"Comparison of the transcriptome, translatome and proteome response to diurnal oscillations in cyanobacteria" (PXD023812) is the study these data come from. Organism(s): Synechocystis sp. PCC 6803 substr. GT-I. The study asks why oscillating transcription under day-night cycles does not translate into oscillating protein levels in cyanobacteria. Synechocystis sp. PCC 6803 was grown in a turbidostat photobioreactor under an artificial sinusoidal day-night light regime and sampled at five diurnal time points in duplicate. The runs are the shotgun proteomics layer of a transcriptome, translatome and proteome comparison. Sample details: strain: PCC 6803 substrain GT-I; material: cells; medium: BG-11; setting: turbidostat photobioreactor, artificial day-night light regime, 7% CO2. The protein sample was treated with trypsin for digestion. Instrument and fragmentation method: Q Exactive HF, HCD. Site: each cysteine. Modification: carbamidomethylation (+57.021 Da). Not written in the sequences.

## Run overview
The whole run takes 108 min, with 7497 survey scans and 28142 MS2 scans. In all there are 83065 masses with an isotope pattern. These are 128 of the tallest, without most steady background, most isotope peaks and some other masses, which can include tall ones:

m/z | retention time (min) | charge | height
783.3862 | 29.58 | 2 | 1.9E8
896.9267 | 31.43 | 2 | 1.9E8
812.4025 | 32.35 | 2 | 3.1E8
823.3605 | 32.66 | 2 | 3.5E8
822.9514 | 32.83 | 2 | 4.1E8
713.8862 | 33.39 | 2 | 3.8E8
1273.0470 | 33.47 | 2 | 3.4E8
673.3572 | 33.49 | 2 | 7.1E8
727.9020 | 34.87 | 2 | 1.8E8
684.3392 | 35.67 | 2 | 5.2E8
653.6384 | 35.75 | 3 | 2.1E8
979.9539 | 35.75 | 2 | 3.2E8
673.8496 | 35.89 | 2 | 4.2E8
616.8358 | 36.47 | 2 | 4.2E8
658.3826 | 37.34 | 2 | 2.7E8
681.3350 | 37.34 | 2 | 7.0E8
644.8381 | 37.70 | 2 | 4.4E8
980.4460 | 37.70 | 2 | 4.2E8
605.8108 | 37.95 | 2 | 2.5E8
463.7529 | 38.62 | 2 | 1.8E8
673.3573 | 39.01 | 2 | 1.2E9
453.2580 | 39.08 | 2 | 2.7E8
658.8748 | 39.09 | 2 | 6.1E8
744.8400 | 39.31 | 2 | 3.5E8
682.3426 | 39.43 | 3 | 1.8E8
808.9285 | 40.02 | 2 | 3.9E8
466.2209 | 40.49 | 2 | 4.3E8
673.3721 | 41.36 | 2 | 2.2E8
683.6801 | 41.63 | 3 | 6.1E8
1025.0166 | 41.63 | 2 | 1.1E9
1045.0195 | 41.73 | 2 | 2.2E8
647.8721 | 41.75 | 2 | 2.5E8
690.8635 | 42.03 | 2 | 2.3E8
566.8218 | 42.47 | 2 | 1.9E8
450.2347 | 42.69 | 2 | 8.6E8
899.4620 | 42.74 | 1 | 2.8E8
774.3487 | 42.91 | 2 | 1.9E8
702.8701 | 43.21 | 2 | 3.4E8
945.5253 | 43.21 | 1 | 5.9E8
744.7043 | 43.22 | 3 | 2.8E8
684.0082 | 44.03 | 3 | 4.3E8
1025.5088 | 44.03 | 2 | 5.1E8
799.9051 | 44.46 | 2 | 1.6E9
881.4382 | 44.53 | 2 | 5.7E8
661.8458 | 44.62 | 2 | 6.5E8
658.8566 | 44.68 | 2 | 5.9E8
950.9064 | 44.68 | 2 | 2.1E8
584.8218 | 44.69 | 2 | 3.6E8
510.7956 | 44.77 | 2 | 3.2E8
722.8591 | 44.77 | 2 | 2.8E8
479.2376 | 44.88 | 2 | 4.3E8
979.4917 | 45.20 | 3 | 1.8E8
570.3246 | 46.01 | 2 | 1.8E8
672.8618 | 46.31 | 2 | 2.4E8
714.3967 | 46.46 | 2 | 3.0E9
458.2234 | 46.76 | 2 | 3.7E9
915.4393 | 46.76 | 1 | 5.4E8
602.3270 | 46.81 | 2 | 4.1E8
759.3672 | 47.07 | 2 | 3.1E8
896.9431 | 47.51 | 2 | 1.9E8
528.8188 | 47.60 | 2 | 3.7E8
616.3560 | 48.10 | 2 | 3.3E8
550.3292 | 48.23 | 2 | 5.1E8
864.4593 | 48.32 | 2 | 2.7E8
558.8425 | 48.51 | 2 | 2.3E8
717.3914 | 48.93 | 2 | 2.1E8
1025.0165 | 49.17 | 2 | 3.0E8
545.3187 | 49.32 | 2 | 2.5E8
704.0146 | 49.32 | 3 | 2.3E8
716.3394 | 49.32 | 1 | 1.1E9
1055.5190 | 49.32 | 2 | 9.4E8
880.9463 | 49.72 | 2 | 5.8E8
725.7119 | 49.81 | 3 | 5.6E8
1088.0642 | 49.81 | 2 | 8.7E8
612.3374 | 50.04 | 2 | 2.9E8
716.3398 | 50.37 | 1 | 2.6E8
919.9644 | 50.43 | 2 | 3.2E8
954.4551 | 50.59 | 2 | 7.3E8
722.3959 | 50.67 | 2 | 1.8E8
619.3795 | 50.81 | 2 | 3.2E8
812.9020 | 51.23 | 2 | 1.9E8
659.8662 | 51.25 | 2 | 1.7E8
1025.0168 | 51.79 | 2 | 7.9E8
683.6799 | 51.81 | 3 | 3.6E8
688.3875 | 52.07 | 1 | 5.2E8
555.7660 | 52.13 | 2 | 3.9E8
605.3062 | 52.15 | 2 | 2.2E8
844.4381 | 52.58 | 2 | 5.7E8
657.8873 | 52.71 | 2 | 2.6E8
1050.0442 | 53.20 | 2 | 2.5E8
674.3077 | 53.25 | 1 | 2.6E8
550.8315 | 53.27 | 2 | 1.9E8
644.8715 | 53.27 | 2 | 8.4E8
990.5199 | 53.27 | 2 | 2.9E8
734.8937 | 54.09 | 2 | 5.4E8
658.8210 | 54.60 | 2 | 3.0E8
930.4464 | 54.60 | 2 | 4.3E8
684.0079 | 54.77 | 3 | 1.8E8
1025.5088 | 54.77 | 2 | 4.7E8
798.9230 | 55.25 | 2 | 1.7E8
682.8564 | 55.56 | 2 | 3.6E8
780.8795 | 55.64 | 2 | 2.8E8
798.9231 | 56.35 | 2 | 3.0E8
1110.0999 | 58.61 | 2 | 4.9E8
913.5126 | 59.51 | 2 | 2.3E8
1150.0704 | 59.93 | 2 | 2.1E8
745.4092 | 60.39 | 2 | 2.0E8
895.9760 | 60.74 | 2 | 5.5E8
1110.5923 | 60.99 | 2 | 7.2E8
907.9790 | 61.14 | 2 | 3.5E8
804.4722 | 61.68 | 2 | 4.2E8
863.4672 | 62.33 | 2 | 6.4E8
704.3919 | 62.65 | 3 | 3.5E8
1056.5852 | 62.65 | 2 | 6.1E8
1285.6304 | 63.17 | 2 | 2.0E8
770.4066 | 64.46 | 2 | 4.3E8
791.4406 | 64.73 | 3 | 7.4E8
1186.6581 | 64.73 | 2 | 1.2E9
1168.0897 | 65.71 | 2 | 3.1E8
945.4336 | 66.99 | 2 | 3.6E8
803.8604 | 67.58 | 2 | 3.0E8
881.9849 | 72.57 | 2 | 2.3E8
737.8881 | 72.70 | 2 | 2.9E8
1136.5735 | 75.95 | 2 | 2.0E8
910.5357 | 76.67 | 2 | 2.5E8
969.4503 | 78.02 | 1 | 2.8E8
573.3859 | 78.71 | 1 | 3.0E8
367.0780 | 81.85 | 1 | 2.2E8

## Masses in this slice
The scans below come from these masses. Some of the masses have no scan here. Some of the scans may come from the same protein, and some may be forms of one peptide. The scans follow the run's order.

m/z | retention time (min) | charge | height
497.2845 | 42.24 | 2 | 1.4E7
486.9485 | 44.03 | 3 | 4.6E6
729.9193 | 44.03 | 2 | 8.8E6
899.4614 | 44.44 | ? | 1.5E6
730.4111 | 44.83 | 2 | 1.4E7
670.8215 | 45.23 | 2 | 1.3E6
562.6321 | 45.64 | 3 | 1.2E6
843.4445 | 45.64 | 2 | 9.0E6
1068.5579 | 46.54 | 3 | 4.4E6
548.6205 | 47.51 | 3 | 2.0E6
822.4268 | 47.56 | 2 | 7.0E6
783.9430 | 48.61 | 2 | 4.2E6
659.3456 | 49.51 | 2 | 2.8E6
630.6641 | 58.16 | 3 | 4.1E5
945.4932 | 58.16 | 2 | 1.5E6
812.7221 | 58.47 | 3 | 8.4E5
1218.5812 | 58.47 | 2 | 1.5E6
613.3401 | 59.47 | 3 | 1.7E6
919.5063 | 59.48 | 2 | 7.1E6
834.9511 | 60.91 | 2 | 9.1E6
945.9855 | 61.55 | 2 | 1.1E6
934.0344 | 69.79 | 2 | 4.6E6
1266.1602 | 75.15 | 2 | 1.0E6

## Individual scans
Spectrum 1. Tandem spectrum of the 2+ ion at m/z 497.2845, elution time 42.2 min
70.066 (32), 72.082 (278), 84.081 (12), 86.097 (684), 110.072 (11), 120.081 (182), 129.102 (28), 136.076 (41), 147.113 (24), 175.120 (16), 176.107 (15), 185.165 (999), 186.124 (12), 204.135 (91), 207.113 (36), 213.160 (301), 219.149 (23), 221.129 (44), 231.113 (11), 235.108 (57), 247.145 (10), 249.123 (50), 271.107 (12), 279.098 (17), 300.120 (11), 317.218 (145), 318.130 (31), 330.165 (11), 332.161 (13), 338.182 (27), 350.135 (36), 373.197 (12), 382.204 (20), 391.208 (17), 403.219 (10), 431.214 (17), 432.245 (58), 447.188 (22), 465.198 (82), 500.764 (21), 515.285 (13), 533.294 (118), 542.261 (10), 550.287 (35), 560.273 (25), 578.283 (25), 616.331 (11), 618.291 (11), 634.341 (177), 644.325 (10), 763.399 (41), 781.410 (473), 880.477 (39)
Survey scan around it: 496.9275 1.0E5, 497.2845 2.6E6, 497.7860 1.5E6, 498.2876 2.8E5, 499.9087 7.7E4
Suggested sequence: LVFTTDLGK
P(correct): 0.99
Assigned peaks:
y1+: 147.113
y2+: 204.135
y3+: 317.218
y4+: 432.245
y5+: 533.294
y6+: 634.341
y7+: 781.410
y7++: 391.208
y8+: 880.477
b2+: 213.160
y1-H2O+: 129.102
y2-H2O+: 186.124
y5-H2O+: 515.285
y6-H2O+: 616.331
y7-H2O+: 763.399
y7-H2O++: 382.204
a2+: 185.165
internal VF-CO: 219.149
internal FT-CO: 221.129
internal FT-H2O: 231.113
internal VF: 247.145
internal FT: 249.123
internal TTD-H2O: 300.120
internal TTD: 318.130
internal TDL: 330.165
internal TTDL: 431.214
internal FTTD: 465.198
imm V: 72.082
imm K-NH3: 84.081
imm L/I: 86.097
imm F: 120.081

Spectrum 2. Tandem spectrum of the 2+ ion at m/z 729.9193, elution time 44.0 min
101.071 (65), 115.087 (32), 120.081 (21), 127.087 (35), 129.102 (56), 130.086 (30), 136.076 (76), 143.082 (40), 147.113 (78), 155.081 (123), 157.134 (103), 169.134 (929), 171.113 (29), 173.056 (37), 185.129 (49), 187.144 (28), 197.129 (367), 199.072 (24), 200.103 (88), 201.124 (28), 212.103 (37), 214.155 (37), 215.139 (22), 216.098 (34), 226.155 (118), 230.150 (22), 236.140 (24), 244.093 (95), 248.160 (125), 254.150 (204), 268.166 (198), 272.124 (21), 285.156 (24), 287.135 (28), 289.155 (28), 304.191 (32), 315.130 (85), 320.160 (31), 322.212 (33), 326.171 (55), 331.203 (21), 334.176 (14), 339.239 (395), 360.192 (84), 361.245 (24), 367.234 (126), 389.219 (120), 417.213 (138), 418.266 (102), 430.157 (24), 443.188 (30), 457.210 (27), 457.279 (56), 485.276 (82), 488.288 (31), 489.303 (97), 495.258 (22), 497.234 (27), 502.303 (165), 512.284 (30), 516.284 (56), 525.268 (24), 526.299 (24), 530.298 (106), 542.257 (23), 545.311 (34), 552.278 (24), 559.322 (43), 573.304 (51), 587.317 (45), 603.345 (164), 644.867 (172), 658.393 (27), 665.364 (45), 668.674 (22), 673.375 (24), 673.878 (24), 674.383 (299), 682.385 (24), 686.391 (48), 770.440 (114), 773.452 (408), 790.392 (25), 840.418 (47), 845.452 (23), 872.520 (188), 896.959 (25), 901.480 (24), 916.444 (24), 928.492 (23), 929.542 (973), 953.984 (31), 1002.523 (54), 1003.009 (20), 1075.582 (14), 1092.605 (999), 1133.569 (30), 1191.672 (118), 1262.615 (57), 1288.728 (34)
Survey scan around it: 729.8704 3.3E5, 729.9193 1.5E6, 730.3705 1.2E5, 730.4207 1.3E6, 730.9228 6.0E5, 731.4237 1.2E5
Suggested sequence: LGPVYGVVANAGITK
P(correct): 0.99
Assigned peaks:
y1+: 147.113
y2+: 248.160
y3+: 361.245
y4+: 418.266
y5+: 489.303
y6+: 603.345
y7+: 674.383
y8+: 773.452
y9+: 872.520
y10+: 929.542
y11+: 1092.605
y12+: 1191.672
y13+: 1288.728
y13++: 644.867
y14++: 673.375
b2+: 171.113
b3+: 268.166
b4+: 367.234
b5+: 530.298
b6+: 587.317
b7+: 686.391
y1-H2O+: 129.102
y1-NH3+: 130.086
y2-H2O+: 230.150
y11-NH3+: 1075.582
b5-H2O+: 512.284
a4+: 339.239
a5+: 502.303
a6+: 559.322
a7+: 658.393
internal GP-CO: 127.087
internal GP: 155.081
internal PV-CO: 169.134
internal IT-CO: 187.144
internal PV: 197.129
internal IT: 215.139
internal GPV: 254.150
internal VAN: 285.156
internal VYG: 320.160
internal PVY: 360.192
internal GPVY: 417.213
internal PVYGV: 516.284
imm Y: 136.076
y14++ iso1: 673.878

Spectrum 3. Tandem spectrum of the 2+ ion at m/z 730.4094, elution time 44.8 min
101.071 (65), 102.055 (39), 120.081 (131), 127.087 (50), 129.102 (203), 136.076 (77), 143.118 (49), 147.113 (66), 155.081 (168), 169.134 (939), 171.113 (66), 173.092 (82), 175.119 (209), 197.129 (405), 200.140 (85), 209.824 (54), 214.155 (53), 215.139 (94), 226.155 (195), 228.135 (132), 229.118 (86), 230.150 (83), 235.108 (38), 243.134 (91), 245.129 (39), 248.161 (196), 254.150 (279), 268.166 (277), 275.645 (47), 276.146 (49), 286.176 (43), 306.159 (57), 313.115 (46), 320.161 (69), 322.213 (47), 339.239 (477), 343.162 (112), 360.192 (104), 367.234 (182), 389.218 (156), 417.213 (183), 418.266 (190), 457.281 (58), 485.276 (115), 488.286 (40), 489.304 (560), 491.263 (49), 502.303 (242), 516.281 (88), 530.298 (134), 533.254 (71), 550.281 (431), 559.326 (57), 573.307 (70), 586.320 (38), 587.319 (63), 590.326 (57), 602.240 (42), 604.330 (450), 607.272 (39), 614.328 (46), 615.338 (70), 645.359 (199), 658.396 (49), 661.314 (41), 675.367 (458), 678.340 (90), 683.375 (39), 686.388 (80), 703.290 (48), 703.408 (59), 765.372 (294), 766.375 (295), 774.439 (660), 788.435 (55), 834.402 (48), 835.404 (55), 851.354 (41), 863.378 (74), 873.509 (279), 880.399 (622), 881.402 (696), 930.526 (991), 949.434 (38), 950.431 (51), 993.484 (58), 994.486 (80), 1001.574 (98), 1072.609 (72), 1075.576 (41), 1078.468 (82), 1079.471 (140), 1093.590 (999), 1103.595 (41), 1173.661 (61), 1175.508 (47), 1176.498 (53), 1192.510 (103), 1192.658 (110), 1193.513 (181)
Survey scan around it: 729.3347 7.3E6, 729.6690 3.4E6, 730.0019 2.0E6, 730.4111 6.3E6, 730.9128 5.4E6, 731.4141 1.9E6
Relative to scan 2, the neutral mass is about 0.98 Da heavier. The peaks in common include that scan's b4+, b5+, b6+, b7+, y1+, y2+, y4+ and y5+. Shifted by that mass: that scan's y6+ to 604.330, y7+ to 675.367, y8+ to 774.439, y9+ to 873.509, y10+ to 930.526.
Suggested sequence: LGPVYGVVAN(+0.98)AGITK
P(correct): 0.99
Assigned peaks:
y1+: 147.113
y2+: 248.161
y4+: 418.266
y5+: 489.304
y6+: 604.330
y7+: 675.367
y8+: 774.439
y9+: 873.509
y10+: 930.526
y11+: 1093.590
y12+: 1192.658
y13++: 645.359
b2+: 171.113
b3+: 268.166
b4+: 367.234
b5+: 530.298
b6+: 587.319
b7+: 686.388
y1-H2O+: 129.102
y2-H2O+: 230.150
y6-H2O+: 586.320
y11-H2O+: 1075.576
a2+: 143.118
a4+: 339.239
a5+: 502.303
a6+: 559.326
a7+: 658.396
internal GPV: 254.150
internal VYG: 320.161
internal PVY: 360.192
internal GPVY: 417.213
internal PVYGV: 516.281
imm Y: 136.076

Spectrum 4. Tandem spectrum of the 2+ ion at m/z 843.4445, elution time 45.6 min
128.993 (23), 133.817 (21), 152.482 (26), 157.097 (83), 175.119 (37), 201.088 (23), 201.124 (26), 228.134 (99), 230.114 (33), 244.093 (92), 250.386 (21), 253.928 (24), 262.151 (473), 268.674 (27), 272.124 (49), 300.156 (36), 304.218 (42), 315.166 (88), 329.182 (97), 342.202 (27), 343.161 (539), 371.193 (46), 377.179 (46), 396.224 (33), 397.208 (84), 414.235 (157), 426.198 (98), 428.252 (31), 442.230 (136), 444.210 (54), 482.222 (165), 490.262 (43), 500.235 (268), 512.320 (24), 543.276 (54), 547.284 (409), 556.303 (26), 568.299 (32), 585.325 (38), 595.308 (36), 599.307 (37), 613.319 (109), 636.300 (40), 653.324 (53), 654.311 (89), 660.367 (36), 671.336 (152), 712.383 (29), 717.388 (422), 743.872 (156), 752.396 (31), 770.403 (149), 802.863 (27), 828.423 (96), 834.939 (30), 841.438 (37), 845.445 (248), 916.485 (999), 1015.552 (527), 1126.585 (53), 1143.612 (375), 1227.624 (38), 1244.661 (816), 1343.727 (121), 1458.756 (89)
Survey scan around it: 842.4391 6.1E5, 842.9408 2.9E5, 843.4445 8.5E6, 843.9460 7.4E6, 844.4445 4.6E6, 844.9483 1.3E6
Suggested sequence: VGADVTQVAQGIGLDSR
P(correct): 0.99
Assigned peaks:
y1+: 175.119
y2+: 262.151
y3+: 377.179
y4+: 490.262
y5+: 547.284
y6+: 660.367
y7+: 717.388
y8+: 845.445
y9+: 916.485
y10+: 1015.552
y11+: 1143.612
y12+: 1244.661
y13+: 1343.727
y14+: 1458.756
b2+: 157.097
b3+: 228.134
b4+: 343.161
b5+: 442.230
b6+: 543.276
b7+: 671.336
b8+: 770.403
b9+: 841.438
y8-NH3+: 828.423
y11-NH3+: 1126.585
y12-NH3+: 1227.624
b7-H2O+: 653.324
b7-NH3+: 654.311
b8-H2O+: 752.396
a4+: 315.166
a5+: 414.235
precursor-NH3++: 834.939
internal VT: 201.124
internal TQ: 230.114
internal GAD: 244.093
internal VTQ: 329.182
internal VTQV: 428.252
internal DVTQ: 444.210

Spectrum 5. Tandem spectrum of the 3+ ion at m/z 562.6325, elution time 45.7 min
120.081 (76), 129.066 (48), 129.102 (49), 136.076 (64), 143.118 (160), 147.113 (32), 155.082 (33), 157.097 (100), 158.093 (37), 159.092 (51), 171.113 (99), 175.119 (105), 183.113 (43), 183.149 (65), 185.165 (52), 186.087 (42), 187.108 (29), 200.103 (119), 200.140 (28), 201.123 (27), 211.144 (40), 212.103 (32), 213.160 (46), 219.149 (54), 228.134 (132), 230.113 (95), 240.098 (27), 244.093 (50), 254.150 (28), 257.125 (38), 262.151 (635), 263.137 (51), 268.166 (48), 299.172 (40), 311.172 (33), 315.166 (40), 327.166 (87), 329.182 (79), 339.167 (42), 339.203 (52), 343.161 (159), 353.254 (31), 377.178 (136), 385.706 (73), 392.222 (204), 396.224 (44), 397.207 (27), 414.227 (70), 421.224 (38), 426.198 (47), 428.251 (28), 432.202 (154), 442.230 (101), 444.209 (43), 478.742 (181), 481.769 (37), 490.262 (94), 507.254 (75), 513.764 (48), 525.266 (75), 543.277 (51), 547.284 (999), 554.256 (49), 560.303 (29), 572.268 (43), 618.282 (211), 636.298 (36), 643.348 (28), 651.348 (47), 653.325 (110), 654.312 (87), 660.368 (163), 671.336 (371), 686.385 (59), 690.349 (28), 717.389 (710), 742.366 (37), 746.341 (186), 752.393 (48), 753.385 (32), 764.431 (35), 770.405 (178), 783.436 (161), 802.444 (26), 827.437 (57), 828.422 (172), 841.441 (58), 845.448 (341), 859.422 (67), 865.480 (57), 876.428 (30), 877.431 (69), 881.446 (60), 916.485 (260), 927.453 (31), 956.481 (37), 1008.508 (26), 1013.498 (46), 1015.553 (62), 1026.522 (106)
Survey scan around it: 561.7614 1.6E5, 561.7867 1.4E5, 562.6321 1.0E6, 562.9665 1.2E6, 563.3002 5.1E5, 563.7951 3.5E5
The same neutral mass as scan 4, in a different charge state and at about the same time. Recurring here: that scan's y3+, y4+, y5+, y6+, y7+, y8+, y9+ and y10+.
Suggested sequence: VGADVTQVAQGIGLDSR
P(correct): 0.99
Assigned peaks:
y1+: 175.119
y2+: 262.151
y3+: 377.178
y4+: 490.262
y5+: 547.284
y6+: 660.368
y7+: 717.389
y8+: 845.448
y9+: 916.485
y10+: 1015.553
b2+: 157.097
b3+: 228.134
b4+: 343.161
b5+: 442.230
b6+: 543.277
b7+: 671.336
b8+: 770.405
b9+: 841.441
b11+: 1026.522
y1-NH3+: 158.093
y8-H2O+: 827.437
y8-NH3+: 828.422
y8-H2O++: 414.227
b6-H2O+: 525.266
b7-H2O+: 653.325
b7-NH3+: 654.312
b8-H2O+: 752.393
b8-NH3+: 753.385
b11-H2O+: 1008.508
a2+: 129.102
a3+: 200.140
a4+: 315.166
internal GA: 129.066
internal VA-CO: 143.118
internal VA: 171.113
internal VT-H2O: 183.113
internal QG: 186.087
internal AQ: 200.103
internal VT: 201.123
internal TQ-H2O: 212.103
internal TQ: 230.113
internal GAD: 244.093
internal AQG: 257.125
internal QVA: 299.172
internal VTQ-H2O: 311.172
internal VTQ: 329.182
internal VTQV: 428.251
internal DVTQ: 444.209

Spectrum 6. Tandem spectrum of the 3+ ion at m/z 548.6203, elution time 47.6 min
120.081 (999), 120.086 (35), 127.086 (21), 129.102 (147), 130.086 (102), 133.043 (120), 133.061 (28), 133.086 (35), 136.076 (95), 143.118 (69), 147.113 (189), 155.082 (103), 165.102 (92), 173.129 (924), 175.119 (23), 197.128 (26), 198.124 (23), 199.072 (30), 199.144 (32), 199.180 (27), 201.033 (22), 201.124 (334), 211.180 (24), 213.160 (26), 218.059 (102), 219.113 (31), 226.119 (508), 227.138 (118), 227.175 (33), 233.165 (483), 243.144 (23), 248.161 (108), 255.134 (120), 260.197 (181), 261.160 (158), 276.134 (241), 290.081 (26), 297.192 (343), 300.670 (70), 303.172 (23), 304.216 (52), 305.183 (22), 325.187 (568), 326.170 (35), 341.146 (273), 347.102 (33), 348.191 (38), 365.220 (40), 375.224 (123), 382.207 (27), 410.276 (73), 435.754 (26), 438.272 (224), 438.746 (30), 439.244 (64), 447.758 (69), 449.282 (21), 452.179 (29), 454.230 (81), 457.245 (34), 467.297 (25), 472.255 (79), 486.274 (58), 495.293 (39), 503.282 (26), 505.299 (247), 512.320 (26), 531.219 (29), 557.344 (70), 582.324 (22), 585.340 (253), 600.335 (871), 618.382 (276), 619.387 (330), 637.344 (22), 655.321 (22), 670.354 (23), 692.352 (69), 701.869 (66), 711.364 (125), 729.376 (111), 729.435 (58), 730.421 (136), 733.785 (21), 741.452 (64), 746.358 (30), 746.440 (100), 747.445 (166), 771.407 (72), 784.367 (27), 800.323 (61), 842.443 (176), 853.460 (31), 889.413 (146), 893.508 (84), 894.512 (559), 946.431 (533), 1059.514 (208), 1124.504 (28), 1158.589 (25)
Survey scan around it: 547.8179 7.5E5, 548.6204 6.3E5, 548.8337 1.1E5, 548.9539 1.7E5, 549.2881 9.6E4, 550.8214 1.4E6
Suggested sequence: IFPGAVIGCEPQDLK
P(correct): 0.99
Assigned peaks:
y1+: 147.113
y2+: 260.197
y3+: 375.224
y4+: 503.282
y5+: 600.335
y5++: 300.670
y6+: 729.376
y7+: 889.413
y8+: 946.431
y9+: 1059.514
y10+: 1158.589
y13++: 692.352
b2+: 261.160
b5+: 486.274
b6+: 585.340
y1-H2O+: 129.102
y1-NH3+: 130.086
y5-H2O+: 582.324
y6-H2O+: 711.364
a2+: 233.165
a6+: 557.344
internal PGA: 226.119
internal PGAV: 325.187
internal PQD: 341.146
internal GCE: 347.102
internal PGAVI: 438.272
internal PQDL: 454.230
internal PGAVIG: 495.293
imm F: 120.081
imm C(cam): 133.043

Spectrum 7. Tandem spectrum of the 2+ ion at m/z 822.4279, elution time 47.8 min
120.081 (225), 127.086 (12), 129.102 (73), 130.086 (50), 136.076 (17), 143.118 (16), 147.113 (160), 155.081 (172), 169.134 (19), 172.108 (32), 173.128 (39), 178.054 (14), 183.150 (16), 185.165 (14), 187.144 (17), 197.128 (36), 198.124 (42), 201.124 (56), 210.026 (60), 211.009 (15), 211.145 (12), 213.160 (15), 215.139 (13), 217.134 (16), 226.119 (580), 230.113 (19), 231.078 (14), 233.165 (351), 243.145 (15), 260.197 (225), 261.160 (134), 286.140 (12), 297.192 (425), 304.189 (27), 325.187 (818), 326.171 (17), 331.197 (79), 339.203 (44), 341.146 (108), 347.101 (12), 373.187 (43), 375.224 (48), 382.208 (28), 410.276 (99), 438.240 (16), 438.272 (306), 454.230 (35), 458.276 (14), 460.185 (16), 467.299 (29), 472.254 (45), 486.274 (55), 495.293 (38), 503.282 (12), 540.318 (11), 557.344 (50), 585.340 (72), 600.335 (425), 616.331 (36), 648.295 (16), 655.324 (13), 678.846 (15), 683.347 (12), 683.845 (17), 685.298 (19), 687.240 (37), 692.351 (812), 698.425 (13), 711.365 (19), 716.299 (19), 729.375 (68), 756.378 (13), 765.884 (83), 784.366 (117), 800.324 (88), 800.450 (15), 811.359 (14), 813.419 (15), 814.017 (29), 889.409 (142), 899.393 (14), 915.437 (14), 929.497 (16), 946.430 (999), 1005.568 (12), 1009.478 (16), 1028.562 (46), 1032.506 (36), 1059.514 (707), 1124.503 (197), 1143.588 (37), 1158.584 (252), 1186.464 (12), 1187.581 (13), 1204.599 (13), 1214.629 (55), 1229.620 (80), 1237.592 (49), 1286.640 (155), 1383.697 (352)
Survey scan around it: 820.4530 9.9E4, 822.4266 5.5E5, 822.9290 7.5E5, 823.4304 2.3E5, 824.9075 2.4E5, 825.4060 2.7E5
Same neutral mass as scan 6, in a different charge state and at about the same time. The peaks in common include scan 6's y4+, y5+, y6+, y7+, y8+, y9+, y10+ and y13++.
Suggested sequence: IFPGAVIGCEPQDLK
P(correct): 0.99
Assigned peaks:
y1+: 147.113
y2+: 260.197
y3+: 375.224
y4+: 503.282
y5+: 600.335
y6+: 729.375
y7+: 889.409
y8+: 946.430
y9+: 1059.514
y10+: 1158.584
y11+: 1229.620
y12+: 1286.640
y13+: 1383.697
y13++: 692.351
y14++: 765.884
b2+: 261.160
b5+: 486.274
b6+: 585.340
b7+: 698.425
y1-H2O+: 129.102
y1-NH3+: 130.086
y6-H2O+: 711.365
y13-H2O++: 683.347
a2+: 233.165
a5+: 458.276
a6+: 557.344
precursor-H2O++: 813.419
internal PG-CO: 127.086
internal PG: 155.081
internal VI-CO: 185.165
internal PQ-CO: 198.124
internal VI: 213.160
internal PQ: 226.119
internal PGAV: 325.187
internal PQD: 341.146
internal GCE: 347.101
internal FPGA: 373.187
internal PGAVI: 438.272
internal PQDL: 454.230
internal IGCE: 460.185
internal PGAVIG: 495.293
imm F: 120.081
y13-H2O++ iso1: 683.845

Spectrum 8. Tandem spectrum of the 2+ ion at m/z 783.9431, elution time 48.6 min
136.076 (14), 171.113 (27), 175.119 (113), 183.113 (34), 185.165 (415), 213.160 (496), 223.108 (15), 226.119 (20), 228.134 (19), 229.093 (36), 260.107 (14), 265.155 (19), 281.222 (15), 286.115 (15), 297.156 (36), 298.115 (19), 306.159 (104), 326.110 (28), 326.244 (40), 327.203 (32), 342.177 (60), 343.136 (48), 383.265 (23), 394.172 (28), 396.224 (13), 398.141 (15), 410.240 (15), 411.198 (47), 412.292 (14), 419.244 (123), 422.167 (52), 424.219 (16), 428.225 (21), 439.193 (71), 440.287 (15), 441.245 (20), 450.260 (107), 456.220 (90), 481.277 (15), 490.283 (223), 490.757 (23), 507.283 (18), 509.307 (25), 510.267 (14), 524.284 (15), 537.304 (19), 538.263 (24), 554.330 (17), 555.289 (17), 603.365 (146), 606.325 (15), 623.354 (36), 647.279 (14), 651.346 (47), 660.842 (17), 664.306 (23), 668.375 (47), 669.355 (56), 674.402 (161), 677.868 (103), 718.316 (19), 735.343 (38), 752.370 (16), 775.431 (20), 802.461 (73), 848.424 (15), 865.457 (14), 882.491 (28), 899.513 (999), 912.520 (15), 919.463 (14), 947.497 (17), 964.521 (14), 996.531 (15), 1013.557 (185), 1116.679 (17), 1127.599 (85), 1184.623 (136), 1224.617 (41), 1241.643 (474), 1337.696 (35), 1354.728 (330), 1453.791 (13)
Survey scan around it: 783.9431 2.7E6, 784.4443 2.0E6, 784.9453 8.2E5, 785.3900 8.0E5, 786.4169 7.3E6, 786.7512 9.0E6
Suggested sequence: IVLGGNNPQALALMR
P(correct): 0.99
Assigned peaks:
y1+: 175.119
y2+: 306.159
y3+: 419.244
y4+: 490.283
y5+: 603.365
y6+: 674.402
y7+: 802.461
y8+: 899.513
y8++: 450.260
y9+: 1013.557
y9++: 507.283
y10+: 1127.599
y11+: 1184.623
y12+: 1241.643
y13+: 1354.728
y13++: 677.868
y14+: 1453.791
b2+: 213.160
b3+: 326.244
b4+: 383.265
b5+: 440.287
b6+: 554.330
b7+: 668.375
b10+: 964.521
y8-NH3+: 882.491
y9-NH3+: 996.531
y12-NH3+: 1224.617
y13-NH3+: 1337.696
y13-NH3++: 669.355
b6-NH3+: 537.304
b7-NH3+: 651.346
b10-NH3+: 947.497
a2+: 185.165
a5+: 412.292
precursor-NH3++: 775.431
internal LG: 171.113
internal PQ: 226.119
internal LGG: 228.134
internal NN: 229.093
internal GNN: 286.115
internal PQA: 297.156
internal VLGG: 327.203
internal LGGN: 342.177
internal GGNN: 343.136
internal PQAL: 410.240
internal NPQA: 411.198
internal PQALA: 481.277

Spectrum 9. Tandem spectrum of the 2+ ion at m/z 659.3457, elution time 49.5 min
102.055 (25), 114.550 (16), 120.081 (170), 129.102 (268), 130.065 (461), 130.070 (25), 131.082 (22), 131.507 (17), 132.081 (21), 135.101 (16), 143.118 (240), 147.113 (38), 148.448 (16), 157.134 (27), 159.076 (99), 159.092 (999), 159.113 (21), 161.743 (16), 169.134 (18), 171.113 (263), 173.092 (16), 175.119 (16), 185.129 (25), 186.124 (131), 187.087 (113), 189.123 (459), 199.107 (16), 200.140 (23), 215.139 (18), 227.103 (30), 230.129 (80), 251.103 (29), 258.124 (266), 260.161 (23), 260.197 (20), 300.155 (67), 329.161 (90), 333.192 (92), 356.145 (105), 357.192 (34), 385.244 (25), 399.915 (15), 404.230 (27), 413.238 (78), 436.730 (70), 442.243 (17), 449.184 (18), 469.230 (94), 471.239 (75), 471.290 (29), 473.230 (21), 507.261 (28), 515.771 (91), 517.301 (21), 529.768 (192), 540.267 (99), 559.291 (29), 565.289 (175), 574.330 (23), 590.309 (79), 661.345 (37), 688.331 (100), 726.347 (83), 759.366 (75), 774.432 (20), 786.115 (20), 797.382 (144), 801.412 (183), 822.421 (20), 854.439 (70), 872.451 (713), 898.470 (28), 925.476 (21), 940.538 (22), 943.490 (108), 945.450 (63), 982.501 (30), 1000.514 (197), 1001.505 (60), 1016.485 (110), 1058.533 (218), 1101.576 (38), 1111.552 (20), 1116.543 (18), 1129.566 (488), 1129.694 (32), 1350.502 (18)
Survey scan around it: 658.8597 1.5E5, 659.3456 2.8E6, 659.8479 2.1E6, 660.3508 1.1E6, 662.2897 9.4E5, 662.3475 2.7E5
Suggested sequence: FGKPEEIAWAVA
P(correct): 0.99
Assigned peaks:
y2+: 189.123
y3+: 260.161
b3+: 333.192
b5+: 559.291
b6+: 688.331
b7+: 801.412
b8+: 872.451
b8++: 436.730
b9+: 1058.533
b9++: 529.768
b10+: 1129.566
b10++: 565.289
y2-H2O+: 171.113
b2-H2O+: 187.087
b8-H2O+: 854.439
b10-H2O+: 1111.552
a10+: 1101.576
internal IA-CO: 157.134
internal IA: 185.129
internal GK: 186.124
internal PE-CO: 199.107
internal PE: 227.103
internal AW-CO: 230.129
internal AW: 258.124
internal AWA: 329.161
internal PEE: 356.145
internal WAV: 357.192
internal IAWA: 442.243
internal PEEI: 469.230
internal PEEIA: 540.267
internal PEEIAW: 726.347
imm E: 102.055
imm F: 120.081
imm W: 159.092

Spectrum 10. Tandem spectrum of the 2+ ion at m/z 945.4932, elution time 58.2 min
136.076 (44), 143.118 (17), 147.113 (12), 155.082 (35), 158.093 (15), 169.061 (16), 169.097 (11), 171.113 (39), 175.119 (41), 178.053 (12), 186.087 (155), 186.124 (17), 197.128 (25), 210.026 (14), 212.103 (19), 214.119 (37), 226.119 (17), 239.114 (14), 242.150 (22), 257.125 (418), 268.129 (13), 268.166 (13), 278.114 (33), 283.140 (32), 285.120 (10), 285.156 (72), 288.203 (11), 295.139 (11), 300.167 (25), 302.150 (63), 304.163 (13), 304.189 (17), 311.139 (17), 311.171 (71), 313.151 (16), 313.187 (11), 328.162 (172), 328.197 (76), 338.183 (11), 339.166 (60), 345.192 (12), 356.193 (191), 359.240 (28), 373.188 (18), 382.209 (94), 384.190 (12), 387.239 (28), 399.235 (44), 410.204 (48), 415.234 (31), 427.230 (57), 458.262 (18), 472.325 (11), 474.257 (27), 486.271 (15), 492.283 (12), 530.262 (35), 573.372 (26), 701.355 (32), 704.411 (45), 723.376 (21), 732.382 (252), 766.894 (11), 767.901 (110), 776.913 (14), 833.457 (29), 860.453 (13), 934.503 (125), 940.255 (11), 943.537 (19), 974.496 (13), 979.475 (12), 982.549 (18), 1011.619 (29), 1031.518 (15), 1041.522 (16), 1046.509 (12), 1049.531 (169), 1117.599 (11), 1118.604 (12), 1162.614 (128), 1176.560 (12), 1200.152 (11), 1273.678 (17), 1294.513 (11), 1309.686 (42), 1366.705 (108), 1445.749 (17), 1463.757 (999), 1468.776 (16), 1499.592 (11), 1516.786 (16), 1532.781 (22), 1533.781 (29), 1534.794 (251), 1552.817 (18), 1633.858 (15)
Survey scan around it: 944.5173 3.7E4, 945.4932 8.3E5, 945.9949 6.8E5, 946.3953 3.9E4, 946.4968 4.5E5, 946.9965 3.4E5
Suggested sequence: ANAVAPGFIDTEMTLAIR
P(correct): 0.99
Assigned peaks:
y1+: 175.119
y2+: 288.203
y3+: 359.240
y4+: 472.325
y5+: 573.372
y6+: 704.411
y7+: 833.457
y8+: 934.503
y9+: 1049.531
y10+: 1162.614
y11+: 1309.686
y12+: 1366.705
y13+: 1463.757
y13++: 732.382
y14+: 1534.794
y14++: 767.901
y15+: 1633.858
b2+: 186.087
b3+: 257.125
b4+: 356.193
b5+: 427.230
y9-H2O+: 1031.518
y13-H2O+: 1445.749
y13-H2O++: 723.376
y14-H2O+: 1516.786
b2-NH3+: 169.061
b3-H2O+: 239.114
b4-H2O+: 338.183
b4-NH3+: 339.166
b5-NH3+: 410.204
a2+: 158.093
a4+: 328.197
a5+: 399.235
internal AV-CO: 143.118
internal PG: 155.082
internal AP: 169.097
internal AV: 171.113
internal APG: 226.119
internal AVA: 242.150
internal VAP: 268.166
internal NAV: 285.156
internal PGF: 302.150
internal APGF: 373.188
internal PGFI: 415.234
internal PGFID: 530.262

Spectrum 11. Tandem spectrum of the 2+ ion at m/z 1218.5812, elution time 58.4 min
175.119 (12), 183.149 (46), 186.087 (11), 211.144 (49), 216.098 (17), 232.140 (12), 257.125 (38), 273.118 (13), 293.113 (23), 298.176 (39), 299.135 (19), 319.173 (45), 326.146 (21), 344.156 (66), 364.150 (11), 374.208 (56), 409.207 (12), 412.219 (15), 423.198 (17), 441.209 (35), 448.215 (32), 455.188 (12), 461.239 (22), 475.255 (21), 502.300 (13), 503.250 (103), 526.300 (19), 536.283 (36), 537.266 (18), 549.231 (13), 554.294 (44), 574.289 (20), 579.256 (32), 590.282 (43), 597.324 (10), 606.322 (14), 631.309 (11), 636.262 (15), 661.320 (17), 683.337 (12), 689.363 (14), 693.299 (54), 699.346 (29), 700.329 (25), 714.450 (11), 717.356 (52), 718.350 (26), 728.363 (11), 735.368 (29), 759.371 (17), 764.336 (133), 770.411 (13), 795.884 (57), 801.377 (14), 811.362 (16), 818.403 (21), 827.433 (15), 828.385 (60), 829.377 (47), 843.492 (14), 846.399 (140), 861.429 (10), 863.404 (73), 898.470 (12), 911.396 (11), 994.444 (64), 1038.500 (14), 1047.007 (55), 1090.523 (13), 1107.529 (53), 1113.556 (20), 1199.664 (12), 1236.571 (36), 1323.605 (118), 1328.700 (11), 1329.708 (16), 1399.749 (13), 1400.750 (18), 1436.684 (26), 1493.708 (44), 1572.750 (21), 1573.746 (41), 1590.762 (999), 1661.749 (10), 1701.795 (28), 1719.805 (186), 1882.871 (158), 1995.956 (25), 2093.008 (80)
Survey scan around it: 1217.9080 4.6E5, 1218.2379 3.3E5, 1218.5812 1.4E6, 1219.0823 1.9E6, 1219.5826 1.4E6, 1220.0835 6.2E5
Suggested sequence: AGQSPIYEPGLSELMVANMESGR
P(correct): 0.99
Assigned peaks:
y1+: 175.119
y2+: 232.140
y3+: 319.173
y4+: 448.215
y5+: 579.256
y6+: 693.299
y7+: 764.336
y8+: 863.404
y9+: 994.444
y10+: 1107.529
y11+: 1236.571
y12+: 1323.605
y13+: 1436.684
y14+: 1493.708
y15+: 1590.762
y15++: 795.884
y16+: 1719.805
y17+: 1882.871
y18+: 1995.956
y19+: 2093.008
y19++: 1047.007
y20++: 1090.523
b3+: 257.125
b4+: 344.156
b5+: 441.209
b6+: 554.294
b7+: 717.356
b8+: 846.399
b11+: 1113.556
b15+: 1573.746
y15-H2O+: 1572.750
y16-H2O+: 1701.795
y19-NH3++: 1038.500
b4-H2O+: 326.146
b5-H2O+: 423.198
b6-H2O+: 536.283
b6-NH3+: 537.266
b7-H2O+: 699.346
b7-NH3+: 700.329
b8-H2O+: 828.385
b8-NH3+: 829.377
a6+: 526.300
a7+: 689.363
a8+: 818.403
internal PI-CO: 183.149
internal GQ: 186.087
internal PI: 211.144
internal QS: 216.098
internal GQS: 273.118
internal YE: 293.113
internal SPI: 298.176
internal PIY: 374.208
internal SPIY: 461.239
internal PIYE: 503.250
internal PGLSEL: 597.324

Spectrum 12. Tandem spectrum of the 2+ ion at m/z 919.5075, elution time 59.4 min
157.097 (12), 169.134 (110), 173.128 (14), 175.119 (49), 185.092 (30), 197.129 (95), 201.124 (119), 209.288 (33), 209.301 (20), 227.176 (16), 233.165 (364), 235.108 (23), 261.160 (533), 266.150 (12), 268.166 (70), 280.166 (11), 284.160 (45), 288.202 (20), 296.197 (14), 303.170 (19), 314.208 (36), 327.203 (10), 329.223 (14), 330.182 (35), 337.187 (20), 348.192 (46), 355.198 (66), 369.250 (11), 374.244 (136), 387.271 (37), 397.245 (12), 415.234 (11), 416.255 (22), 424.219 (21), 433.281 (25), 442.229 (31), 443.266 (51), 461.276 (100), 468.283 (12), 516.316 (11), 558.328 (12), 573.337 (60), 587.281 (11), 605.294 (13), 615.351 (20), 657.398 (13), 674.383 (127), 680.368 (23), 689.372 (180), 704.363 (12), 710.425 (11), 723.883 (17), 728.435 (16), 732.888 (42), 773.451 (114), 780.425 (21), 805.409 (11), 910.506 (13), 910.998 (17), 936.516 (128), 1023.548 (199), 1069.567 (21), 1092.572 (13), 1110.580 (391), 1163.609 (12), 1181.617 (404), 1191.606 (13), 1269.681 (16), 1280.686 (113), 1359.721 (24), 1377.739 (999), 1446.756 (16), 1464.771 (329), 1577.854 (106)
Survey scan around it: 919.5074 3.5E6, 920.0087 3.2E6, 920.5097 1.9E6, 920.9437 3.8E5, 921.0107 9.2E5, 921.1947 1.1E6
Suggested sequence: FLLSPVASSYVTGEVLR
P(correct): 0.99
Assigned peaks:
y1+: 175.119
y2+: 288.202
y3+: 387.271
y4+: 516.316
y5+: 573.337
y6+: 674.383
y7+: 773.451
y8+: 936.516
y9+: 1023.548
y10+: 1110.580
y11+: 1181.617
y12+: 1280.686
y13+: 1377.739
y13++: 689.372
y14+: 1464.771
y14++: 732.888
y15+: 1577.854
b2+: 261.160
b3+: 374.244
b4+: 461.276
b5+: 558.328
b6+: 657.398
b7+: 728.435
y10-H2O+: 1092.572
y11-H2O+: 1163.609
y13-H2O+: 1359.721
y13-H2O++: 680.368
y14-H2O+: 1446.756
y14-H2O++: 723.883
y15-H2O++: 780.425
b4-H2O+: 443.266
b7-H2O+: 710.425
a2+: 233.165
a4+: 433.281
precursor-H2O++: 910.506
precursor-NH3++: 910.998
internal SP-CO: 157.097
internal PV-CO: 169.134
internal LS-CO: 173.128
internal SP: 185.092
internal PV: 197.129
internal LS: 201.124
internal LL: 227.176
internal SPV-H2O: 266.150
internal PVA: 268.166
internal SPV: 284.160
internal LLS-H2O: 296.197
internal LLS: 314.208
internal SPVA: 355.198
internal LSPV: 397.245
internal PVASS: 442.229
internal PVASSY: 605.294

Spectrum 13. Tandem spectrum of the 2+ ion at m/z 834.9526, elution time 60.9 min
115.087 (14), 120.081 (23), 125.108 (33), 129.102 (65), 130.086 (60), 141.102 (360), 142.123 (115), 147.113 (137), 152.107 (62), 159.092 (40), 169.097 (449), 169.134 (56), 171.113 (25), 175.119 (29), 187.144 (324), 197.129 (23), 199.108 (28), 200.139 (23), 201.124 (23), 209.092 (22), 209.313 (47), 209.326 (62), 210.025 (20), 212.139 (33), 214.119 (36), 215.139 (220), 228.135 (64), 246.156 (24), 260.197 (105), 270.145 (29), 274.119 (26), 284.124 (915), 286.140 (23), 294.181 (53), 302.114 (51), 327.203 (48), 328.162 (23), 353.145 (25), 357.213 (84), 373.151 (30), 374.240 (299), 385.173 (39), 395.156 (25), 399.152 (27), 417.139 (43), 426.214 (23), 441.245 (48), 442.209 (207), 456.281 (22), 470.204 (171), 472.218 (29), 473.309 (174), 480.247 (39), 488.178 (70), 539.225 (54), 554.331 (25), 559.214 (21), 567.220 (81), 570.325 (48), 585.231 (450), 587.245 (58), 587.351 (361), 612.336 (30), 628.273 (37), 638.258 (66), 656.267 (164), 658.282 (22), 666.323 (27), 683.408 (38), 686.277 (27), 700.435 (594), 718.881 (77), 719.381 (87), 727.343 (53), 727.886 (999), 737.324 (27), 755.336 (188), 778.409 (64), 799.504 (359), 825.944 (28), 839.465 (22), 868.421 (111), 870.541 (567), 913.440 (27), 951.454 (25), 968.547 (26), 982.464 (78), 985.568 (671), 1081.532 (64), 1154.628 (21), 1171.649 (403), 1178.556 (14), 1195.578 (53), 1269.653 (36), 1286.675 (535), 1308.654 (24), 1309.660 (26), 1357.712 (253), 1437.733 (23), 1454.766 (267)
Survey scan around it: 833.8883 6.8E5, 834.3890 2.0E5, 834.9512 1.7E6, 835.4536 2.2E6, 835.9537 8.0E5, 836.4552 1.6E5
Suggested sequence: LTPADWDAVLNVNLK
P(correct): 0.99
Assigned peaks:
y1+: 147.113
y2+: 260.197
y3+: 374.240
y4+: 473.309
y5+: 587.351
y6+: 700.435
y7+: 799.504
y8+: 870.541
y9+: 985.568
y10+: 1171.649
y11+: 1286.675
y12+: 1357.712
y13+: 1454.766
y13++: 727.886
y14++: 778.409
b2+: 215.139
y1-H2O+: 129.102
y1-NH3+: 130.086
y3-NH3+: 357.213
y4-NH3+: 456.281
y5-NH3+: 570.325
y6-NH3+: 683.408
y9-NH3+: 968.547
y10-NH3+: 1154.628
y11-NH3+: 1269.653
y13-NH3+: 1437.733
y13-H2O++: 718.881
b2-H2O+: 197.129
b3-H2O+: 294.181
b5-H2O+: 480.247
b6-H2O+: 666.323
b9-H2O+: 951.454
a2+: 187.144
precursor-H2O++: 825.944
internal PA-CO: 141.102
internal PA: 169.097
internal AV: 171.113
internal TP: 199.108
internal LN-CO: 200.139
internal NV: 214.119
internal LN: 228.135
internal TPA: 270.145
internal DW-CO: 274.119
internal PAD: 284.124
internal DAV: 286.140
internal DW: 302.114
internal VLN: 327.203
internal NVN: 328.162
internal ADW: 373.151
internal TPAD: 385.173
internal DWD: 417.139
internal LNVN: 441.245
internal PADW: 470.204
internal WDAV: 472.218
internal ADWD: 488.178
internal PADWD: 585.231
internal PADWDA: 656.267
imm W: 159.092
y13-H2O++ iso1: 719.381

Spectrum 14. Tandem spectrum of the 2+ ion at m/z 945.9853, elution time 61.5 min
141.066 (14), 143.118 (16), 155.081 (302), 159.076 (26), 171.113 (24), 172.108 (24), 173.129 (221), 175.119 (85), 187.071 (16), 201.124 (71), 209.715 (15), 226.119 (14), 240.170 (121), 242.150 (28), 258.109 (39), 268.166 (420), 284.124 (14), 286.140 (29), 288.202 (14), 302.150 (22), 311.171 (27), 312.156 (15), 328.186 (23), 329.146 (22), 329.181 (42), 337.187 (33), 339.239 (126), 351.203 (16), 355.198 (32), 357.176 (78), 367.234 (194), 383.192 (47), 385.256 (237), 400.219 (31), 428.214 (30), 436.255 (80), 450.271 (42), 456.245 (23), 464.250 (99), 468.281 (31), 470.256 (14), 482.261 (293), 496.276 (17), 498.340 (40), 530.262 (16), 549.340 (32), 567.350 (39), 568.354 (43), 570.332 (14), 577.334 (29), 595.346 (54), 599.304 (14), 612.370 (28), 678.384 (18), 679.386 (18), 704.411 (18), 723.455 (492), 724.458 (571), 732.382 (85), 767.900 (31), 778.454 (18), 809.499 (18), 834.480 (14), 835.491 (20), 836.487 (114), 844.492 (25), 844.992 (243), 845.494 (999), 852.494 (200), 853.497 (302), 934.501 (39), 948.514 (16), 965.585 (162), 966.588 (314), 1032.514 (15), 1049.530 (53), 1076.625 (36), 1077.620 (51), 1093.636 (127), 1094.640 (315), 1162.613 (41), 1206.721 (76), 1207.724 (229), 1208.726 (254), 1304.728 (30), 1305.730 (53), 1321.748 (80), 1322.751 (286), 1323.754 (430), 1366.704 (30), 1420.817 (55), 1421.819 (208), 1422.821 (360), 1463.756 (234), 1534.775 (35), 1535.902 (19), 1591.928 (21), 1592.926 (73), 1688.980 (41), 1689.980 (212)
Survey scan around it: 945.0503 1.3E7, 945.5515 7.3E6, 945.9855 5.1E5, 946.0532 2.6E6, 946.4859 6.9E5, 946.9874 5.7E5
Against scan 10, the neutral mass is about 0.98 Da heavier. Recurring here: that scan's y6+, y8+, y9+, y10+, y12+, y13+, y13++ and y14++. Shifted by that mass: scan 10's b2+ to 187.071, b3+ to 258.109, b4+ to 357.176, b5+ to 428.214.
Suggested sequence: AN(+0.98)AVAPGFIDTEMTLAIR
P(correct): 0.90
Assigned peaks:
y1+: 175.119
y2+: 288.202
y6+: 704.411
y8+: 934.501
y9+: 1049.530
y10+: 1162.613
y12+: 1366.704
y13+: 1463.756
y13++: 732.382
y14++: 767.900
b2+: 187.071
b3+: 258.109
b4+: 357.176
b5+: 428.214
a2+: 159.076
a4+: 329.181
a5+: 400.219

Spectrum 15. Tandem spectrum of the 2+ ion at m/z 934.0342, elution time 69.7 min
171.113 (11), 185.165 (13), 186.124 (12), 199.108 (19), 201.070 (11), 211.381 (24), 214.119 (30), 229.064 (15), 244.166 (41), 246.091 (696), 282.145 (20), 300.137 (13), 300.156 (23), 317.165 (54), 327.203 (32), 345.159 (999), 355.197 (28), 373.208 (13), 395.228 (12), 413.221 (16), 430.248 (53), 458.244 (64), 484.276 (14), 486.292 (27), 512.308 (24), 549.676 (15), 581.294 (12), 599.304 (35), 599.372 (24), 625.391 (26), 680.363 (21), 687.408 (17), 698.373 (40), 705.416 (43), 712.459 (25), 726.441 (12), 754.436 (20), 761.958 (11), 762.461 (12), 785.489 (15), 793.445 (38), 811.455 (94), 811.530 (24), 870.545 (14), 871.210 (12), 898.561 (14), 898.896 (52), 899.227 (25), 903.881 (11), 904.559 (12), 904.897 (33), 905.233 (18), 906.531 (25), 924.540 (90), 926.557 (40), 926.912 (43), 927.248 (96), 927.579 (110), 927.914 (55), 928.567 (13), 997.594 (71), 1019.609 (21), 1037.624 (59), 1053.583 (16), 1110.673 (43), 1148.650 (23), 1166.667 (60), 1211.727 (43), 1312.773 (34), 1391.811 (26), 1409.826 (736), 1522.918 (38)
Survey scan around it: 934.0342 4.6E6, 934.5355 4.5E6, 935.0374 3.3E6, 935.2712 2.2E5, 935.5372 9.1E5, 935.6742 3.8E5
Suggested sequence: MNVIPTTIADVLILEPK
P(correct): 0.99
Assigned peaks:
y2+: 244.166
y3+: 373.208
y4+: 486.292
y5+: 599.372
y6+: 712.459
y7+: 811.530
y8+: 926.557
y9+: 997.594
y10+: 1110.673
y11+: 1211.727
y12+: 1312.773
y13+: 1409.826
y13++: 705.416
y14+: 1522.918
y14++: 761.958
b2+: 246.091
b3+: 345.159
b4+: 458.244
y3-H2O+: 355.197
y13-H2O+: 1391.811
b2-NH3+: 229.064
a3+: 317.165
a4+: 430.248
internal PT-CO: 171.113
internal NV-CO: 186.124
internal PT: 199.108
internal NV: 214.119
internal PTT-H2O: 282.145
internal PTT: 300.156
internal NVI: 327.203
internal PTTIA: 484.276
internal PTTIAD: 599.304
y14++ iso1: 762.461

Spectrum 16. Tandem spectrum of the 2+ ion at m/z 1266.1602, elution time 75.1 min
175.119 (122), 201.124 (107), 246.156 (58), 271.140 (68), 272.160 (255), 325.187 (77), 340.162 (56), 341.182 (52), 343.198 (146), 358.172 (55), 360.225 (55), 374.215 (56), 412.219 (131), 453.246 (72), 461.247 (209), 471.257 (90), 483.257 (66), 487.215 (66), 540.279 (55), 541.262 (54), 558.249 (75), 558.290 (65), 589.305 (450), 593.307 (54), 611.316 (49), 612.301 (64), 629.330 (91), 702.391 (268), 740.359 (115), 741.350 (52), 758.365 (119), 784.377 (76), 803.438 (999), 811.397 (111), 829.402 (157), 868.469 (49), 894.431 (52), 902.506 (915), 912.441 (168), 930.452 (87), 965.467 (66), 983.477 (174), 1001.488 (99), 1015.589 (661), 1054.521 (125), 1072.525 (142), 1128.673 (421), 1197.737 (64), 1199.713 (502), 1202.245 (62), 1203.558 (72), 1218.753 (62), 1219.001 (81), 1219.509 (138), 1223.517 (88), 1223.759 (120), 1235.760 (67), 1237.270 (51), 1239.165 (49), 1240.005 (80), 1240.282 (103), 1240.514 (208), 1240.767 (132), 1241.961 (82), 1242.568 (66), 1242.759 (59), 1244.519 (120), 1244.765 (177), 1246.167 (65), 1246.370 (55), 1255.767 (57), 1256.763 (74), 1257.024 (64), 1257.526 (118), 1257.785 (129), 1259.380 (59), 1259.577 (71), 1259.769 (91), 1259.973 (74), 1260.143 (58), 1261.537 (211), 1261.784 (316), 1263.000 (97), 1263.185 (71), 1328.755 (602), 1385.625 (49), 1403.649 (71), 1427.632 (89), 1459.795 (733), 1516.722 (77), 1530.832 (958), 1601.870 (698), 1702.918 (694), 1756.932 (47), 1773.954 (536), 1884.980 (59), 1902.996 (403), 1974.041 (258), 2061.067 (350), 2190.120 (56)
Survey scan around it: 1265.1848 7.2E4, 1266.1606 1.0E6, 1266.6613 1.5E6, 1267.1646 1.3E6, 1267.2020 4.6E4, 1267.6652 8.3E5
Suggested sequence: SLAAQSAEATAAMEALIVTIQSQAR
P(correct): 0.99
Assigned peaks:
y1+: 175.119
y2+: 246.156
y3+: 374.215
y4+: 461.247
y5+: 589.305
y6+: 702.391
y7+: 803.438
y8+: 902.506
y9+: 1015.589
y10+: 1128.673
y11+: 1199.713
y12+: 1328.755
y13+: 1459.795
y14+: 1530.832
y15+: 1601.870
y16+: 1702.918
y17+: 1773.954
y18+: 1902.996
y19+: 1974.041
y20+: 2061.067
b2+: 201.124
b3+: 272.160
b4+: 343.198
b5+: 471.257
b6+: 558.290
b7+: 629.330
b8+: 758.365
b9+: 829.402
b10+: 930.452
b11+: 1001.488
b12+: 1072.525
b13+: 1203.558
b15+: 1403.649
b16+: 1516.722
y17-NH3+: 1756.932
y18-H2O+: 1884.980
b4-H2O+: 325.187
b5-H2O+: 453.246
b6-H2O+: 540.279
b6-NH3+: 541.262
b7-H2O+: 611.316
b7-NH3+: 612.301
b8-H2O+: 740.359
b9-H2O+: 811.397
b10-H2O+: 912.441
b11-H2O+: 983.477
b12-H2O+: 1054.521
internal AAQ: 271.140
internal AAQS: 358.172

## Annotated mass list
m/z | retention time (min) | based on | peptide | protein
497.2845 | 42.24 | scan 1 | LVFTTDLGK | UDP-glucose 6-dehydrogenase (P72834)
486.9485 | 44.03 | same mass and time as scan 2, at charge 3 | LGPVYGVVANAGITK | phaB
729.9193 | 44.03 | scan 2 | LGPVYGVVANAGITK | phaB
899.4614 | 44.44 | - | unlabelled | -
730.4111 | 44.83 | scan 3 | LGPVYGVVAN(+0.98)AGITK | phaB
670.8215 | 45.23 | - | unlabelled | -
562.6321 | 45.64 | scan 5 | VGADVTQVAQGIGLDSR | UDP-glucose 6-dehydrogenase (P72834)
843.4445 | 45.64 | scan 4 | VGADVTQVAQGIGLDSR | UDP-glucose 6-dehydrogenase (P72834)
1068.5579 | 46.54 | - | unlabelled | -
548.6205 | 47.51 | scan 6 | IFPGAVIGCEPQDLK | lpxA
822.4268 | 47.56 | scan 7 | IFPGAVIGCEPQDLK | lpxA
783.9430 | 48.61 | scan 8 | IVLGGNNPQALALMR | UDP-glucose 6-dehydrogenase (P72834)
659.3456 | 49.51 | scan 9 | FGKPEEIAWAVA | phaB
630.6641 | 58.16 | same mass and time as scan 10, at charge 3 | ANAVAPGFIDTEMTLAIR | phaB
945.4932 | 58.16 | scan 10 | ANAVAPGFIDTEMTLAIR | phaB
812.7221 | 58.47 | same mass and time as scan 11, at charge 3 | AGQSPIYEPGLSELMVANMESGR | UDP-glucose 6-dehydrogenase (P72834)
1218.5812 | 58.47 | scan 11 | AGQSPIYEPGLSELMVANMESGR | UDP-glucose 6-dehydrogenase (P72834)
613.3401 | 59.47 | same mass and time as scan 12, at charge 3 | FLLSPVASSYVTGEVLR | phaB
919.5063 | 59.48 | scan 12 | FLLSPVASSYVTGEVLR | phaB
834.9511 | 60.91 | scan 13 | LTPADWDAVLNVNLK | phaB
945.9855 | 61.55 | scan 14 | AN(+0.98)AVAPGFIDTEMTLAIR | phaB
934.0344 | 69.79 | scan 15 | MNVIPTTIADVLILEPK | rfbC
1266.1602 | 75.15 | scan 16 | SLAAQSAEATAAMEALIVTIQSQAR | tar

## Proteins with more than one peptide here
- Scans 1, 4, 5, 8 and 11: 4 peptides of UDP-glucose 6-dehydrogenase (slr1299, P72834). These scans cover residues 41-72, 178-192 and 250-266 of its 453 residues.
- Scans 2, 3, 9, 10, 12, 13 and 14: 5 peptides of Acetoacetyl-CoA reductase (phaB, P73826). These scans cover residues 73-87, 94-108, 172-189 and 205-233 of its 240 residues.